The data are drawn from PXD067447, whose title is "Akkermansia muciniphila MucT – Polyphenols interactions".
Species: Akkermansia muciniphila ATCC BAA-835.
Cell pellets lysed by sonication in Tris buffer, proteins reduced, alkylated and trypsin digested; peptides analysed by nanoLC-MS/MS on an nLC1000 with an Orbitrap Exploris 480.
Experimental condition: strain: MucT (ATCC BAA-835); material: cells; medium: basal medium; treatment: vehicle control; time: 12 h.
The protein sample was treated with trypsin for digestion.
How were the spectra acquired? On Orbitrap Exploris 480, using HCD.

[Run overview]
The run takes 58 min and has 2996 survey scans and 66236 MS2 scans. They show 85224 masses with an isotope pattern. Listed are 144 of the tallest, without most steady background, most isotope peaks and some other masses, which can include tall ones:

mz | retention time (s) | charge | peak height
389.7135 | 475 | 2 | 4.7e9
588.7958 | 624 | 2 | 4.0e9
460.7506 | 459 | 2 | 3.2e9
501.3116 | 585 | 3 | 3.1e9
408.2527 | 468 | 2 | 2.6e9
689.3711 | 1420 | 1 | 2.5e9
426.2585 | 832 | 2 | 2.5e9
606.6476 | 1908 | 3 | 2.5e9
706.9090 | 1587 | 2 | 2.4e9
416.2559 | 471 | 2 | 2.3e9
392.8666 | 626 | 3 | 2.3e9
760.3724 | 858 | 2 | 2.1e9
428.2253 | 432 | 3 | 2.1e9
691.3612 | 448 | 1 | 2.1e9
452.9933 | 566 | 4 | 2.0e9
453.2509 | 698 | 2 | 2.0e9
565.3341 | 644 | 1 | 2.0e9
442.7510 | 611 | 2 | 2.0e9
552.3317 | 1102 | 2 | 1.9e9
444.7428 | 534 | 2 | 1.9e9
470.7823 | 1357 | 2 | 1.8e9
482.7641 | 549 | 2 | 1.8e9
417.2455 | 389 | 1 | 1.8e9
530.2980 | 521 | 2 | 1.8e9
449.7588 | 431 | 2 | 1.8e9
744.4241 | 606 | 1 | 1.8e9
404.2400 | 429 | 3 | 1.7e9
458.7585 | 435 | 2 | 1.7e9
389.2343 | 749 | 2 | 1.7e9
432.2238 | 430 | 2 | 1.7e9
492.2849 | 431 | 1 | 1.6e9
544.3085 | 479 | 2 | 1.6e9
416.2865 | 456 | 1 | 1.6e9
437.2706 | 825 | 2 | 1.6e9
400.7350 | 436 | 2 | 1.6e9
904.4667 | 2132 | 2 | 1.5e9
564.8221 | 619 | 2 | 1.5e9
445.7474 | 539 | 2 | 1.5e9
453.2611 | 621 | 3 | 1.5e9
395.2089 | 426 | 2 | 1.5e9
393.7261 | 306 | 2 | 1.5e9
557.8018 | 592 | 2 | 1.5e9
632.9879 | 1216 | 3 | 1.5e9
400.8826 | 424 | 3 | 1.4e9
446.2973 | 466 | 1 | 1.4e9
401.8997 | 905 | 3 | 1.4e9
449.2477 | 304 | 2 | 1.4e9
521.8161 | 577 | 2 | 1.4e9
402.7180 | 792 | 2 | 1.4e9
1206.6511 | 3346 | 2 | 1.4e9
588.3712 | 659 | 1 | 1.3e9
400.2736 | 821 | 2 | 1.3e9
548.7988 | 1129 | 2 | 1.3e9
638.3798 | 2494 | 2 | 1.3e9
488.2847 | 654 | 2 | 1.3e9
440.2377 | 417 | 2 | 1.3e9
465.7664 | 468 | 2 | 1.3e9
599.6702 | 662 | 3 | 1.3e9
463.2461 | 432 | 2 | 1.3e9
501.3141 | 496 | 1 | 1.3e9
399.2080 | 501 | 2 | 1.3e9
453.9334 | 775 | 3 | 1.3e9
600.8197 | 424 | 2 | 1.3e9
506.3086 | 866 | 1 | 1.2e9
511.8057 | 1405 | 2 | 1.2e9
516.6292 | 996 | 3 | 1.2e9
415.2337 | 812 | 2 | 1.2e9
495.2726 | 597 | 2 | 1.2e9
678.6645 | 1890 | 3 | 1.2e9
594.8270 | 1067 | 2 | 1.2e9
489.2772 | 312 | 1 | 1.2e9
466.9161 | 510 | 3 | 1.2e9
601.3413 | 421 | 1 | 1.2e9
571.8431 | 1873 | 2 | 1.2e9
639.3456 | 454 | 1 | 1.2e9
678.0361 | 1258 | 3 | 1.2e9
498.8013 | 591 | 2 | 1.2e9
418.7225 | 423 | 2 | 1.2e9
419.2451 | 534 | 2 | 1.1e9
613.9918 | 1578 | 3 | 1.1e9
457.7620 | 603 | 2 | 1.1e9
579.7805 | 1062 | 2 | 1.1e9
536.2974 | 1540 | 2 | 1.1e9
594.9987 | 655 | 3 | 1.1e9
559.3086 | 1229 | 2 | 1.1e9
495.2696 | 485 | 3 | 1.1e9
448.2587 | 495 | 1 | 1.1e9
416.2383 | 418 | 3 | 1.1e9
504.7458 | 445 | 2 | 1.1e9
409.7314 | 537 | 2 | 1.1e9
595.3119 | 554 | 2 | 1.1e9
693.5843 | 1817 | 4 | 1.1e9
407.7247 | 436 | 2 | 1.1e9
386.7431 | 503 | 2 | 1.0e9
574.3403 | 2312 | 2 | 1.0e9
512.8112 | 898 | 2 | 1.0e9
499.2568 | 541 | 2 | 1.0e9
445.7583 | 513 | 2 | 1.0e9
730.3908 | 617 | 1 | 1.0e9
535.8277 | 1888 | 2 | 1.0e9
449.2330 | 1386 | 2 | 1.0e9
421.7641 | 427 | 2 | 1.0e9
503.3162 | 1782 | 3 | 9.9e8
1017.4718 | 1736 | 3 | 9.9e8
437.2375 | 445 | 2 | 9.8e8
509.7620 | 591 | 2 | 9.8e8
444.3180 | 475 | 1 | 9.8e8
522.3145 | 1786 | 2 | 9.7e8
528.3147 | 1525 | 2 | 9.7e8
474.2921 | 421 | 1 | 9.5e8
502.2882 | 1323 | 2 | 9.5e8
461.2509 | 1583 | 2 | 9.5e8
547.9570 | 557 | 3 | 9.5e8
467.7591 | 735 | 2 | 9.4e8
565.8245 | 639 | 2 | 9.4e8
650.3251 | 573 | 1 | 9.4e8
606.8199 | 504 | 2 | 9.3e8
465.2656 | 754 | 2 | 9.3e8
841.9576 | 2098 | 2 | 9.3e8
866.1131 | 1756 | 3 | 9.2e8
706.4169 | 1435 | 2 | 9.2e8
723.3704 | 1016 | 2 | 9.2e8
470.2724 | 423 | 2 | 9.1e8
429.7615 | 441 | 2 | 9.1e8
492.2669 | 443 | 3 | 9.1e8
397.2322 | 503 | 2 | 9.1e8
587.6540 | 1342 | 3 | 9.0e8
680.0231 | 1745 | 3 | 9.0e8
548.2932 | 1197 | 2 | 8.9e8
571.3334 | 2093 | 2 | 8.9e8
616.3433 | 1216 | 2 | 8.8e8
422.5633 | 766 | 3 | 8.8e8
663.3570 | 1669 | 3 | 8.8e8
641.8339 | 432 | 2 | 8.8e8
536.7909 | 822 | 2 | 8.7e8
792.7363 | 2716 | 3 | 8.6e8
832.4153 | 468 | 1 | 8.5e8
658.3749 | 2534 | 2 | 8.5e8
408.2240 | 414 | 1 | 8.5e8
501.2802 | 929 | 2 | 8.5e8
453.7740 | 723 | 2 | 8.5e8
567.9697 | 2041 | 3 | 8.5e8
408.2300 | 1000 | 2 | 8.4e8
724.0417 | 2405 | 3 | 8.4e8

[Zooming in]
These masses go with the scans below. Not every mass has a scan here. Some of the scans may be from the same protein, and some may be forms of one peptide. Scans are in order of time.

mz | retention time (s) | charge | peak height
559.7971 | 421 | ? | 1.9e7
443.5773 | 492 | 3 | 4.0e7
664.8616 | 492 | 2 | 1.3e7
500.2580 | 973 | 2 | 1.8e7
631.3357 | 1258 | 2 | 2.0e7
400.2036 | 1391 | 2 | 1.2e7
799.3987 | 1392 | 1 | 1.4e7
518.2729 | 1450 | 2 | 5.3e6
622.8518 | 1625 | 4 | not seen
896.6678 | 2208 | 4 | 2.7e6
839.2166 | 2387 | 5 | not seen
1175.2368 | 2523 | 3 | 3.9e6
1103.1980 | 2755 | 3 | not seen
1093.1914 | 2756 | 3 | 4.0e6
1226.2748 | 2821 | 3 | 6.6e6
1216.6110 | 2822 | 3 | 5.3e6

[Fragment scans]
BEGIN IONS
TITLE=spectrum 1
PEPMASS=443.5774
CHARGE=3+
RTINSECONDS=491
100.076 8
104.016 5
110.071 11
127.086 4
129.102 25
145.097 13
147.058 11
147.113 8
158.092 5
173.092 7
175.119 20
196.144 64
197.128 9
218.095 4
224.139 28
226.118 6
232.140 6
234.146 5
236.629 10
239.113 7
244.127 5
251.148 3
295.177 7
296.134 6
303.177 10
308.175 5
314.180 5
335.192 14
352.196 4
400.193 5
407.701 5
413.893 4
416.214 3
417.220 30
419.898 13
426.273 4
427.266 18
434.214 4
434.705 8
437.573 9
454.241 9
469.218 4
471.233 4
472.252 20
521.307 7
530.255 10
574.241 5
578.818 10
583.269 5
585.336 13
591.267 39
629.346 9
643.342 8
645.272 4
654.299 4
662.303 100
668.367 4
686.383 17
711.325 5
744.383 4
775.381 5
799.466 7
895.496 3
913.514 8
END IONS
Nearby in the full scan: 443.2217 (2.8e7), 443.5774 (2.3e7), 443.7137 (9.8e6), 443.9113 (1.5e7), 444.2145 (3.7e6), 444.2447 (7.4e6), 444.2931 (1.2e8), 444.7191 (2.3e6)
Marked peaks: 110.071 (imm H); 129.102 (y1-H2O); 145.097 (a2); 147.113 (y1); 173.092 (b2); 234.146 (y2); 236.629 (y4(2+)); 335.192 (y3); 352.196 (internal TIH); 416.214 (b4); 419.898 (y11(3+)); 437.573 (precursor-H2O(3+)); 454.241 (y4-H2O); 472.252 (y4); 521.307 (y9(2+)); 530.255 (b5); 578.818 (y10(2+)); 585.336 (y5); 629.346 (y11(2+)); 643.342 (b6); 668.367 (y6-H2O); 686.383 (y6); 744.383 (b7); 799.466 (y7); 895.496 (y8-H2O); 913.514 (y8)
Likeliest peptide: ATDKNITIHTSK, very strong

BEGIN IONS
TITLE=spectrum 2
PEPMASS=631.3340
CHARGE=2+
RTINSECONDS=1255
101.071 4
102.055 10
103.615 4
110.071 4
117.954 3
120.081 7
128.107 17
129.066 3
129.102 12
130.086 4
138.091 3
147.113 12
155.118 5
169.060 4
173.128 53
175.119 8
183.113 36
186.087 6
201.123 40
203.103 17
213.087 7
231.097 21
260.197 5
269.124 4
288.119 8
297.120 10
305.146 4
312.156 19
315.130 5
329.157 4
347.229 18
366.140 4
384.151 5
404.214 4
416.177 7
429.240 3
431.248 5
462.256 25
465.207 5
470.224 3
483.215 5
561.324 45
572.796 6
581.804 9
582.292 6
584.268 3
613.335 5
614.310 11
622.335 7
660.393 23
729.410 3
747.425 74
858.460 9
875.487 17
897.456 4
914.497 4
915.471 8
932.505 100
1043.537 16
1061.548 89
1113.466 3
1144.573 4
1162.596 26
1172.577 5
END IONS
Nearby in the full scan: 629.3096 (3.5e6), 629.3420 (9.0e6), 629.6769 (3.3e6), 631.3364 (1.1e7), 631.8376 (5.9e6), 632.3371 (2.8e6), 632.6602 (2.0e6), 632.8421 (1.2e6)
Marked peaks: 101.071 (imm Q); 102.055 (imm E); 129.102 (y1-H2O); 130.086 (y1-NH3); 147.113 (y1); 173.128 (a2); 183.113 (b2-H2O); 186.087 (internal GQ); 201.123 (b2); 203.103 (internal TE-CO); 213.087 (internal TE-H2O); 231.097 (internal TE); 260.197 (y2); 288.119 (internal TEG); 297.120 (internal EGQ-H2O); 312.156 (b3-H2O); 315.130 (internal EGQ); 347.229 (y3); 416.177 (internal TEGQ); 429.240 (y8-H2O(2+)); 462.256 (y4); 561.324 (y5); 572.796 (y11-H2O(2+)); 581.804 (y11(2+)); 584.268 (b6-H2O); 622.335 (precursor-H2O(2+)); 660.393 (y6); 729.410 (y7-H2O); 747.425 (y7); 858.460 (y8-NH3); 875.487 (y8); 914.497 (y9-H2O); 915.471 (y9-NH3); 932.505 (y9); 1043.537 (y10-H2O); 1061.548 (y10); 1162.596 (y11)
Likeliest peptide: VTEGQSVVDSIK, very strong

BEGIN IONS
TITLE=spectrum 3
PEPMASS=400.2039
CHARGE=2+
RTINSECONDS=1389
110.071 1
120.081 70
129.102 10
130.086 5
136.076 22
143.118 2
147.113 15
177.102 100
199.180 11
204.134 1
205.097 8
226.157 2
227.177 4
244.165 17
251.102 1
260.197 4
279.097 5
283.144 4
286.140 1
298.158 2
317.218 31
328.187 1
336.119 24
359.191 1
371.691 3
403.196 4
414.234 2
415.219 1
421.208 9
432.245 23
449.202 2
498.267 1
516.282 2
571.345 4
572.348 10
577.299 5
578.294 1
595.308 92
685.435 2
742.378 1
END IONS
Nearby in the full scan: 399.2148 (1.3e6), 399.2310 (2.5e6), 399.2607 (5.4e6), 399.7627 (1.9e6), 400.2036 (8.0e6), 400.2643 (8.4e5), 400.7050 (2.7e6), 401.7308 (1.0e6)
Marked peaks: 120.081 (imm F); 129.102 (y1-H2O); 130.086 (y1-NH3); 136.076 (imm Y); 147.113 (y1); 177.102 (a2); 205.097 (b2); 251.102 (internal YD-CO); 260.197 (y2); 279.097 (internal YD); 286.140 (internal DGL); 298.158 (y5(2+)); 317.218 (y3); 336.119 (internal YDG); 371.691 (y6(2+)); 414.234 (y4-H2O); 415.219 (y4-NH3); 432.245 (y4); 449.202 (internal YDGL); 577.299 (y5-H2O); 595.308 (y5); 742.378 (y6)
Likeliest peptide: GFYDGLK, very strong

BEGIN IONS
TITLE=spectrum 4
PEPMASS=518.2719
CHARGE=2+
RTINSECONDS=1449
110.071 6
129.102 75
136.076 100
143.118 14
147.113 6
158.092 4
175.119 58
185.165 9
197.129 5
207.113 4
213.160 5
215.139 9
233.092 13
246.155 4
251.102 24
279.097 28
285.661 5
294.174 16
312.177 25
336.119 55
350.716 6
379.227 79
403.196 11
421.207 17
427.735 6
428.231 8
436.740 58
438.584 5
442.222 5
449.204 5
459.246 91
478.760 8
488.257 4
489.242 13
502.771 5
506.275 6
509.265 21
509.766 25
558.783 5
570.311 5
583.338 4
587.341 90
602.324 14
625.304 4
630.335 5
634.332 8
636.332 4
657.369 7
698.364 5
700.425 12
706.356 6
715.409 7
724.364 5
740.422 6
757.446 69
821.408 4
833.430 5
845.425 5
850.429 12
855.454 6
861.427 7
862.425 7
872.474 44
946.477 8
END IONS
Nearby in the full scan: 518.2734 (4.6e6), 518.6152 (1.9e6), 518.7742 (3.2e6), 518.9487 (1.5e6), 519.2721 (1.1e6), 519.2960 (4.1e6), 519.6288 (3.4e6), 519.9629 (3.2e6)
Marked peaks: 110.071 (imm H); 136.076 (imm Y); 158.092 (y1-NH3); 175.119 (y1); 251.102 (a2); 279.097 (b2); 285.661 (y4-NH3(2+)); 294.174 (y4(2+)); 312.177 (y2); 336.119 (b3); 350.716 (y5(2+)); 379.227 (y6(2+)); 421.207 (a4); 427.735 (y7-H2O(2+)); 428.231 (y7-NH3(2+)); 436.740 (y7(2+)); 442.222 (y3-NH3); 449.204 (b4); 459.246 (y3); 509.265 (precursor-H2O(2+)); 509.766 (precursor-H2O(2+) iso1); 570.311 (y4-NH3); 587.341 (y4); 700.425 (y5); 706.356 (b6-H2O); 724.364 (b6); 740.422 (y6-NH3); 757.446 (y6); 833.430 (a7); 855.454 (y7-NH3); 861.427 (b7); 862.425 (b7 iso1); 872.474 (y7)
Likeliest peptide: YDGLKFHR, very strong

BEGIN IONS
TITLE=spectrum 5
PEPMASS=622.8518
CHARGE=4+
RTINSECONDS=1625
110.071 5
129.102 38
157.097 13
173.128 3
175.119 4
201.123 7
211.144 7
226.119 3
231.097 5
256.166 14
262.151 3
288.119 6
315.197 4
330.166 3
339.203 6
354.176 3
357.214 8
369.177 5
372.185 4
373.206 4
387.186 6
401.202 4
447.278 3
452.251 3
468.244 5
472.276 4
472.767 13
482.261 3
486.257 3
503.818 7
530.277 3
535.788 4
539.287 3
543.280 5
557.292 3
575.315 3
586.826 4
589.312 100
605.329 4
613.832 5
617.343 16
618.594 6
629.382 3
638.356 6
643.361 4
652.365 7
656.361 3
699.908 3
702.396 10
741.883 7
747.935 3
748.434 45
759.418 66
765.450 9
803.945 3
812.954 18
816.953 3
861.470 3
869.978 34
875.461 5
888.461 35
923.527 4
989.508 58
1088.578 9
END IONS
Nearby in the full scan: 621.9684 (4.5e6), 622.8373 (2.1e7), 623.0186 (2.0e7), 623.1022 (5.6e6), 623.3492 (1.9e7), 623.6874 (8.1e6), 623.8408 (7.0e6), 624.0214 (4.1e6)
Marked peaks: 110.071 (imm H); 129.102 (y1-H2O); 288.119 (b3); 447.278 (y8(2+)); 452.251 (y4); 503.818 (y9(2+)); 539.287 (b10-H2O(2+)); 575.315 (b16(3+)); 618.594 (precursor-NH3(4+)); 652.365 (y6); 741.883 (b14(2+)); 747.935 (y14(2+)); 765.450 (y7); 923.527 (y17(2+))
Likeliest peptide: ATDKNITIHTSKGDIKLTVFASK, strong
Likely co-fragmented peptide: GVVTEGIPMVSR, 2+, precursor 622.84. Ions: 157.097 (b2); 175.119 (y1); 256.166 (b3); 262.151 (y2); 357.214 (b4); 486.257 (b5); 543.280 (b6); 589.312 (y5); 656.361 (b7); 702.396 (y6); 759.418 (y7); 888.461 (y8); 989.508 (y9); 1088.578 (y10)

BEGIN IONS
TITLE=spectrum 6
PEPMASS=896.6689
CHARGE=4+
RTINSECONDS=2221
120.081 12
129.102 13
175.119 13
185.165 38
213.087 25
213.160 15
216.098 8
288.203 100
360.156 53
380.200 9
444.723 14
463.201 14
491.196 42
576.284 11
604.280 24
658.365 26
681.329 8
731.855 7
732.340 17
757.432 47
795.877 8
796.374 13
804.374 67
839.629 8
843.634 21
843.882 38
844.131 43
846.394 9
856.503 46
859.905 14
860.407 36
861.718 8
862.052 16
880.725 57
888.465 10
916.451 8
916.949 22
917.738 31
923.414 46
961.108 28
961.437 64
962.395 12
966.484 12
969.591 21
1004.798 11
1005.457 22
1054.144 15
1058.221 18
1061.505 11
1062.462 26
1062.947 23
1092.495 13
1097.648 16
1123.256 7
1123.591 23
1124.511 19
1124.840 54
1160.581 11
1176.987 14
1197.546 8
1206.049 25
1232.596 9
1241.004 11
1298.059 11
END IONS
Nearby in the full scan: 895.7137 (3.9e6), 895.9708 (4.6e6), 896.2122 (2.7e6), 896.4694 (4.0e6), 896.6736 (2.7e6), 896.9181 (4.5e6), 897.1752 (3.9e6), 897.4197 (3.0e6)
Marked peaks: 120.081 (imm F); 175.119 (y1); 185.165 (a2); 213.160 (b2); 216.098 (internal GTG); 288.203 (y2); 360.156 (internal PDF); 380.200 (y6(2+)); 444.723 (y7(2+)); 491.196 (internal PDFM); 604.280 (internal PDFMI); 732.340 (internal PDFMIQ); 804.374 (y22(3+)); 843.634 (y31(4+)); 843.882 (y31(4+) iso1); 844.131 (y31(4+) iso2); 861.718 (y24(3+)); 862.052 (y24(3+) iso1); 880.725 (y25(3+)); 923.414 (y26(3+)); 961.108 (y27(3+)); 961.437 (y27(3+) iso1); 1004.798 (y28(3+)); 1124.511 (y31(3+)); 1124.840 (y31(3+) iso1); 1197.546 (y22-NH3(2+)); 1206.049 (y22(2+))
Likeliest peptide: VIPDFMIQGGDPTGTGMGGPGYRFEDECRPDLR, strong

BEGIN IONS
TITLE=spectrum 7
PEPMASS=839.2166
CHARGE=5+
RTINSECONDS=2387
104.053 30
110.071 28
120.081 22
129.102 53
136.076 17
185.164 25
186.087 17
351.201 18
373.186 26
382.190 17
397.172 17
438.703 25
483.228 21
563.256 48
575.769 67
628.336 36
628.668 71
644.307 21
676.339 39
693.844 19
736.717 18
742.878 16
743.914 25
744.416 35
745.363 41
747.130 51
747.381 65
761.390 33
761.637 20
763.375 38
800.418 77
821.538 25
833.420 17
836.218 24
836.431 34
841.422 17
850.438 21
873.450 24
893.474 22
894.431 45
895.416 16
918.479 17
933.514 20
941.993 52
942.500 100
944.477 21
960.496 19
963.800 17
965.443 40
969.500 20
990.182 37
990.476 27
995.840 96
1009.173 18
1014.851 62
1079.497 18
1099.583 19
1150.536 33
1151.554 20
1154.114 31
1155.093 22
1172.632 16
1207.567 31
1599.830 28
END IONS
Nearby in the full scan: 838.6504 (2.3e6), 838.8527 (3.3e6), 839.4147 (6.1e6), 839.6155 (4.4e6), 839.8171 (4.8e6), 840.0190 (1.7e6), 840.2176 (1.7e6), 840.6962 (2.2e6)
Marked peaks: 104.053 (imm M); 110.071 (imm H); 120.081 (imm F); 129.102 (y1-H2O); 186.087 (internal AN); 351.201 (y3); 373.186 (b8-H2O(2+)); 382.190 (b8(2+)); 438.703 (b9-H2O(2+)); 483.228 (b10(2+)); 563.256 (b6); 575.769 (b12(2+)); 676.339 (b7); 742.878 (y13-H2O(2+)); 745.363 (b8-H2O); 763.375 (b8); 800.418 (y14(2+)); 918.479 (y16(2+)); 944.477 (y25(3+)); 960.496 (y17-NH3(2+)); 965.443 (b10); 995.840 (y27(3+)); 1014.851 (y28(3+)); 1079.497 (b11); 1150.536 (b12); 1172.632 (y20(2+)); 1207.567 (b13); 1599.830 (y14)
Likeliest peptide: HDGPGVLSMANAGPGTNGSQFFITHVPTDWLNGKHTVFGK, strong

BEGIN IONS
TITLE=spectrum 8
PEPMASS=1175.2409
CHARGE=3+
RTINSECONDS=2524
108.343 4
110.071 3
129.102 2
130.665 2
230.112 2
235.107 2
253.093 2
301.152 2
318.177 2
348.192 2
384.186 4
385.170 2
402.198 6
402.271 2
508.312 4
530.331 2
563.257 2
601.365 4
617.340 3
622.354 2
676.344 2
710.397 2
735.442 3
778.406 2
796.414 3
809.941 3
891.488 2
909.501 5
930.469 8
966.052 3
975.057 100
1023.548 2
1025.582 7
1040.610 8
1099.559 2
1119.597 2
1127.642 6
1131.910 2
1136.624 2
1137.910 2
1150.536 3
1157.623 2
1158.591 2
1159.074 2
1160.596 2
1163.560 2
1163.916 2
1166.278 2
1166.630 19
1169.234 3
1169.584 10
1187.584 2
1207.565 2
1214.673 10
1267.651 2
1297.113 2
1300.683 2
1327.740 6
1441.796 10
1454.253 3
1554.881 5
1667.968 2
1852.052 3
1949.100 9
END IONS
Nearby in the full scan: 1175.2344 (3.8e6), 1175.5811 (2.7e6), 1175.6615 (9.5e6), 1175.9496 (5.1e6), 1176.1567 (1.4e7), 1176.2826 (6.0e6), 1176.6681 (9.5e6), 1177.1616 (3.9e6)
Marked peaks: 110.071 (imm H); 129.102 (y1-H2O); 253.093 (b2); 301.152 (y3-NH3); 318.177 (y3); 563.257 (b6); 617.340 (y5); 676.344 (b7); 930.469 (y8); 1150.536 (b12); 1158.591 (y21(2+)); 1169.234 (precursor-NH3(3+)); 1207.565 (b13); 1267.651 (y11); 1297.113 (b26(2+))
Likeliest peptide: HDGPGVLSMANAGPGTNGSQFFITHVPTDWLNGK at M+1, moderate; or HDGPGVLSMANAGPGTN[Deamidated]GSQFFITHVPTDWLNGK, very weak

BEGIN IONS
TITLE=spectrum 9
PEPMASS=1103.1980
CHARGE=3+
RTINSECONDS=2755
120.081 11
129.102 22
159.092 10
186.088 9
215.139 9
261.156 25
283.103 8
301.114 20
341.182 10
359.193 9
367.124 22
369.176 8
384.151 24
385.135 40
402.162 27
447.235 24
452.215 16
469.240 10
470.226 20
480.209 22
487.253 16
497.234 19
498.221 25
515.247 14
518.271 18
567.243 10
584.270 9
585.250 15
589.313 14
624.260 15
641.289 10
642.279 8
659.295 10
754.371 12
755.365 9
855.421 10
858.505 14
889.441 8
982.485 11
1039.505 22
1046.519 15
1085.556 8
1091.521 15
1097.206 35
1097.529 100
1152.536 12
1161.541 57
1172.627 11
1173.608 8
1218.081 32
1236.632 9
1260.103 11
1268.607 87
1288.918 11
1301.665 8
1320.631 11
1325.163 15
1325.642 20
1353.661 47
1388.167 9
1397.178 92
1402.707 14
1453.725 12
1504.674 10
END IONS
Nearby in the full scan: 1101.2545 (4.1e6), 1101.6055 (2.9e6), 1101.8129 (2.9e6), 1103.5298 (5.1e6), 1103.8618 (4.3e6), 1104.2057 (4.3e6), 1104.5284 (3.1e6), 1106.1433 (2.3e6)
Marked peaks: 120.081 (imm F); 129.102 (y1-H2O); 159.092 (imm W); 186.088 (b2); 215.139 (internal TI); 261.156 (y2); 283.103 (b3-H2O); 301.114 (b3); 359.193 (internal TISG); 384.151 (b4-H2O); 385.135 (b4-NH3); 402.162 (b4); 447.235 (y3); 487.253 (a5); 497.234 (b5-H2O); 498.221 (b5-NH3); 515.247 (b5); 518.271 (y4); 584.270 (b6-H2O); 585.250 (b6-NH3); 589.313 (y5); 641.289 (b7-H2O); 642.279 (b7-NH3); 659.295 (b7); 754.371 (b8-H2O); 755.365 (b8-NH3); 855.421 (b9-H2O); 858.505 (y7); 889.441 (y15(2+)); 982.485 (y17(2+)); 1039.505 (y18(2+)); 1097.206 (precursor-H2O(3+)); 1097.529 (precursor-NH3(3+)); 1152.536 (y20-H2O(2+)); 1161.541 (y20(2+)); 1172.627 (y10); 1218.081 (y21(2+)); 1260.103 (y22-NH3(2+)); 1268.607 (y22(2+)); 1301.665 (y11); 1325.163 (y23(2+)); 1353.661 (y24(2+)); 1388.167 (y25-H2O(2+)); 1397.178 (y25(2+)); 1402.707 (y12); 1453.725 (y26(2+))
Likeliest peptide: QGDTISGITIEDNADDLFTEQADRIAAWNK, very strong

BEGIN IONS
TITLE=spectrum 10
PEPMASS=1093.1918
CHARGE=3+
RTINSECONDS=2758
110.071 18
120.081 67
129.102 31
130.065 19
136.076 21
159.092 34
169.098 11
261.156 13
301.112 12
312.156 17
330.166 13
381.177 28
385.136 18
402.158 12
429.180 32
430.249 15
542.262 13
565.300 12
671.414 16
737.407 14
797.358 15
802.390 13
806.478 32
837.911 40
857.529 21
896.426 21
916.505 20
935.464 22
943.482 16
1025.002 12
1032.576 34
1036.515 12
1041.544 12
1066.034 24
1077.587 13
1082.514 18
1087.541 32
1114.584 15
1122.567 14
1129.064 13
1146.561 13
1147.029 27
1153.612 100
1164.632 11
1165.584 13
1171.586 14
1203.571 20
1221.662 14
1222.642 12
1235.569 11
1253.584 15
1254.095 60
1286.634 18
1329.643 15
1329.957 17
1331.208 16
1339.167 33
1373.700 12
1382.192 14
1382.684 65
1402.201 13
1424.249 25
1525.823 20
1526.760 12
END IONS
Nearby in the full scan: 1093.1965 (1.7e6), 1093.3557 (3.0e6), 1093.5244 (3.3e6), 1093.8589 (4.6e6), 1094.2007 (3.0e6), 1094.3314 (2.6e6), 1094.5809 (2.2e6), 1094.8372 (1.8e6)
Marked peaks: 120.081 (imm F); 129.102 (y1-H2O); 159.092 (imm W); 261.156 (y2); 301.112 (b3); 385.136 (b4-NH3); 402.158 (b4); 1253.584 (y22(2+)); 1329.643 (y24-H2O(2+))
Likeliest peptide: QGDTISGITIEDNADDLFAEQADRIAAWNK, weak

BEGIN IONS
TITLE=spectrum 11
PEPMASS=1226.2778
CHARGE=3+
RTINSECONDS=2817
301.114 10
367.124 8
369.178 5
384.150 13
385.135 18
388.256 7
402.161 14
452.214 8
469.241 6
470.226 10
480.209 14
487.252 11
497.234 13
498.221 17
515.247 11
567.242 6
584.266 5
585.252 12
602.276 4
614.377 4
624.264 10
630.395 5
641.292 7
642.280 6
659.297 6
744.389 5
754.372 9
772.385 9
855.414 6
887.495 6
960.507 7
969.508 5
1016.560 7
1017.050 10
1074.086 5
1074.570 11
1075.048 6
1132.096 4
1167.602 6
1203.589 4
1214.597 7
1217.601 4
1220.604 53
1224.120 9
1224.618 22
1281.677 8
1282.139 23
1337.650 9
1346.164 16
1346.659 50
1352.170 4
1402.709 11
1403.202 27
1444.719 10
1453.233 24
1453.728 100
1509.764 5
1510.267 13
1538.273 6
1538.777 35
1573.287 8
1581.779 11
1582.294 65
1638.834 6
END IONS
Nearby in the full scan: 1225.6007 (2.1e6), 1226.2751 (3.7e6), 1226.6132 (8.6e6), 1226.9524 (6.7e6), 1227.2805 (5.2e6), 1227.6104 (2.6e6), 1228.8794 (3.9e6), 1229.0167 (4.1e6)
Against scan 9, the neutral mass is about 369.24 Da heavier. Recurring here: that scan's b3, b4, b5 and b7. Moved by the same mass, divided by the ion's charge: that scan's y2 to 630.395 (y6 here), y4 to 887.495 (y8 here), y18(2+) to 1224.120 (y22(2+) here), y20(2+) to 1346.164 (y24(2+) here), y21(2+) to 1402.709 (y25(2+) here).
Marked peaks: 301.114 (b3); 384.150 (b4-H2O); 385.135 (b4-NH3); 388.256 (y4); 402.161 (b4); 487.252 (a5); 497.234 (b5-H2O); 498.221 (b5-NH3); 515.247 (b5); 584.266 (b6-H2O); 585.252 (b6-NH3); 602.276 (b6); 614.377 (y11(2+)); 630.395 (y6); 641.292 (b7-H2O); 642.280 (b7-NH3); 659.297 (b7); 744.389 (a8); 754.372 (b8-H2O); 772.385 (b8); 855.414 (b9-H2O); 887.495 (y8); 969.508 (b10-NH3); 1016.560 (y18(2+)); 1074.086 (y19(2+)); 1220.604 (precursor-NH3(3+)); 1224.120 (y22(2+)); 1224.618 (y22(2+) iso1); 1337.650 (y24-NH3(2+)); 1346.164 (y24(2+)); 1402.709 (y25(2+)); 1403.202 (y25(2+) iso1); 1444.719 (y26-NH3(2+)); 1453.233 (y26(2+)); 1509.764 (y27(2+)); 1510.267 (y27(2+) iso1); 1538.273 (y28(2+)); 1573.287 (y29-NH3(2+)); 1581.779 (y29(2+))
Likeliest peptide: QGDTISGITIEDNADDLFTEQADRIAAWNKALGK, strong

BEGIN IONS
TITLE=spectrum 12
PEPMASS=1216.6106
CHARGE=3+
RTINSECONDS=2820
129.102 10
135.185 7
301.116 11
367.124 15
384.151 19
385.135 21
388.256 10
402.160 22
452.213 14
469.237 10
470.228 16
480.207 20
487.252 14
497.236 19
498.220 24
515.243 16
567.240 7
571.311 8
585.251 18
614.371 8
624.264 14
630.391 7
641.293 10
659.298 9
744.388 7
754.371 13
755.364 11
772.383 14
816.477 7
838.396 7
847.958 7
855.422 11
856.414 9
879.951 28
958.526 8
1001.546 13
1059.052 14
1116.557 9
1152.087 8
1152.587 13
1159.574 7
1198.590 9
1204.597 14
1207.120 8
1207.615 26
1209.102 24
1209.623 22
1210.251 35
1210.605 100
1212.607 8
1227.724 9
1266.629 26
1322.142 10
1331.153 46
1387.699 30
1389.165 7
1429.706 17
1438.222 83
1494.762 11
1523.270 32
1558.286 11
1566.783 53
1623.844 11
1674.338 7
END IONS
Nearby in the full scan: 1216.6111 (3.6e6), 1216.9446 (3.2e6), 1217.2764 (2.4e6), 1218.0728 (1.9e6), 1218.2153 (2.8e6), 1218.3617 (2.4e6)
Marked peaks: 129.102 (y1-H2O); 301.116 (b3); 384.151 (b4-H2O); 385.135 (b4-NH3); 388.256 (y4); 402.160 (b4); 487.252 (a5); 497.236 (b5-H2O); 498.220 (b5-NH3); 515.243 (b5); 585.251 (b6-NH3); 614.371 (y11(2+)); 630.391 (y6); 641.293 (b7-H2O); 659.298 (b7); 744.388 (a8); 754.371 (b8-H2O); 755.364 (b8-NH3); 772.383 (b8); 816.477 (y7); 855.422 (b9-H2O); 856.414 (b9-NH3); 1001.546 (y18(2+)); 1059.052 (y19(2+)); 1116.557 (y20(2+)); 1152.087 (y21(2+)); 1152.587 (y21(2+) iso1); 1209.102 (y22(2+)); 1210.251 (precursor-H2O(3+)); 1210.605 (precursor-NH3(3+)); 1227.724 (y11); 1266.629 (y23(2+)); 1322.142 (y24-H2O(2+)); 1331.153 (y24(2+)); 1387.699 (y25(2+)); 1429.706 (y26-NH3(2+)); 1438.222 (y26(2+)); 1494.762 (y27(2+)); 1523.270 (y28(2+)); 1558.286 (y29-NH3(2+)); 1566.783 (y29(2+))
Likeliest peptide: QGDTISGITIEDNADDLFAEQADRIAAWNKALGK at M+1, very strong

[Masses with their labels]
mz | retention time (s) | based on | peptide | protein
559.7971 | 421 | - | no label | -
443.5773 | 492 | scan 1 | ATDKNITIHTSK | Peptidyl-prolyl cis-trans isomerase (B2UQW7)
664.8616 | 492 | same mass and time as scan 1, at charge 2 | ATDKNITIHTSK | Peptidyl-prolyl cis-trans isomerase (B2UQW7)
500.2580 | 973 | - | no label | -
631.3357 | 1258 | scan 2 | VTEGQSVVDSIK | Peptidyl-prolyl cis-trans isomerase (B2UQW7)
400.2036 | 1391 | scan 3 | GFYDGLK | Peptidyl-prolyl cis-trans isomerase (B2UQW7)
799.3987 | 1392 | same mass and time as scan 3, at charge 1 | GFYDGLK | Peptidyl-prolyl cis-trans isomerase (B2UQW7)
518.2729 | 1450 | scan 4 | YDGLKFHR | Peptidyl-prolyl cis-trans isomerase (B2UQW7)
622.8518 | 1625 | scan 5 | ATDKNITIHTSKGDIKLTVFASK | Peptidyl-prolyl cis-trans isomerase (B2UQW7)
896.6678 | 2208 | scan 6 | VIPDFMIQGGDPTGTGMGGPGYRFEDECRPDLR | Peptidyl-prolyl cis-trans isomerase (B2UQW7)
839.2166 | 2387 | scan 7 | HDGPGVLSMANAGPGTNGSQFFITHVPTDWLNGKHTVFGK | Peptidyl-prolyl cis-trans isomerase (B2UQW7)
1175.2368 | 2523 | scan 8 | HDGPGVLSMANAGPGTNGSQFFITHVPTDWLNGK at M+1 (uncertain) | Peptidyl-prolyl cis-trans isomerase (B2UQW7)
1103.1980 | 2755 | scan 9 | QGDTISGITIEDNADDLFTEQADRIAAWNK | Peptidyl-prolyl cis-trans isomerase (B2UQW7)
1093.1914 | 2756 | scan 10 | QGDTISGITIEDNADDLFAEQADRIAAWNK (uncertain) | a variant or close relative of Peptidyl-prolyl cis-trans isomerase (B2UQW7), if the peptide is right
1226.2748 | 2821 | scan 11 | QGDTISGITIEDNADDLFTEQADRIAAWNKALGK | Peptidyl-prolyl cis-trans isomerase (B2UQW7)
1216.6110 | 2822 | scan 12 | QGDTISGITIEDNADDLFAEQADRIAAWNKALGK at M+1 | a variant or close relative of Peptidyl-prolyl cis-trans isomerase (B2UQW7)

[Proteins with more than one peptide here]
- Scans 1, 2, 3, 4, 5, 6, 7, 8, 9, 11 and 12: 11 peptides of Peptidyl-prolyl cis-trans isomerase (Amuc_1026, B2UQW7) or of its close relatives. Scan 10 may belong here too.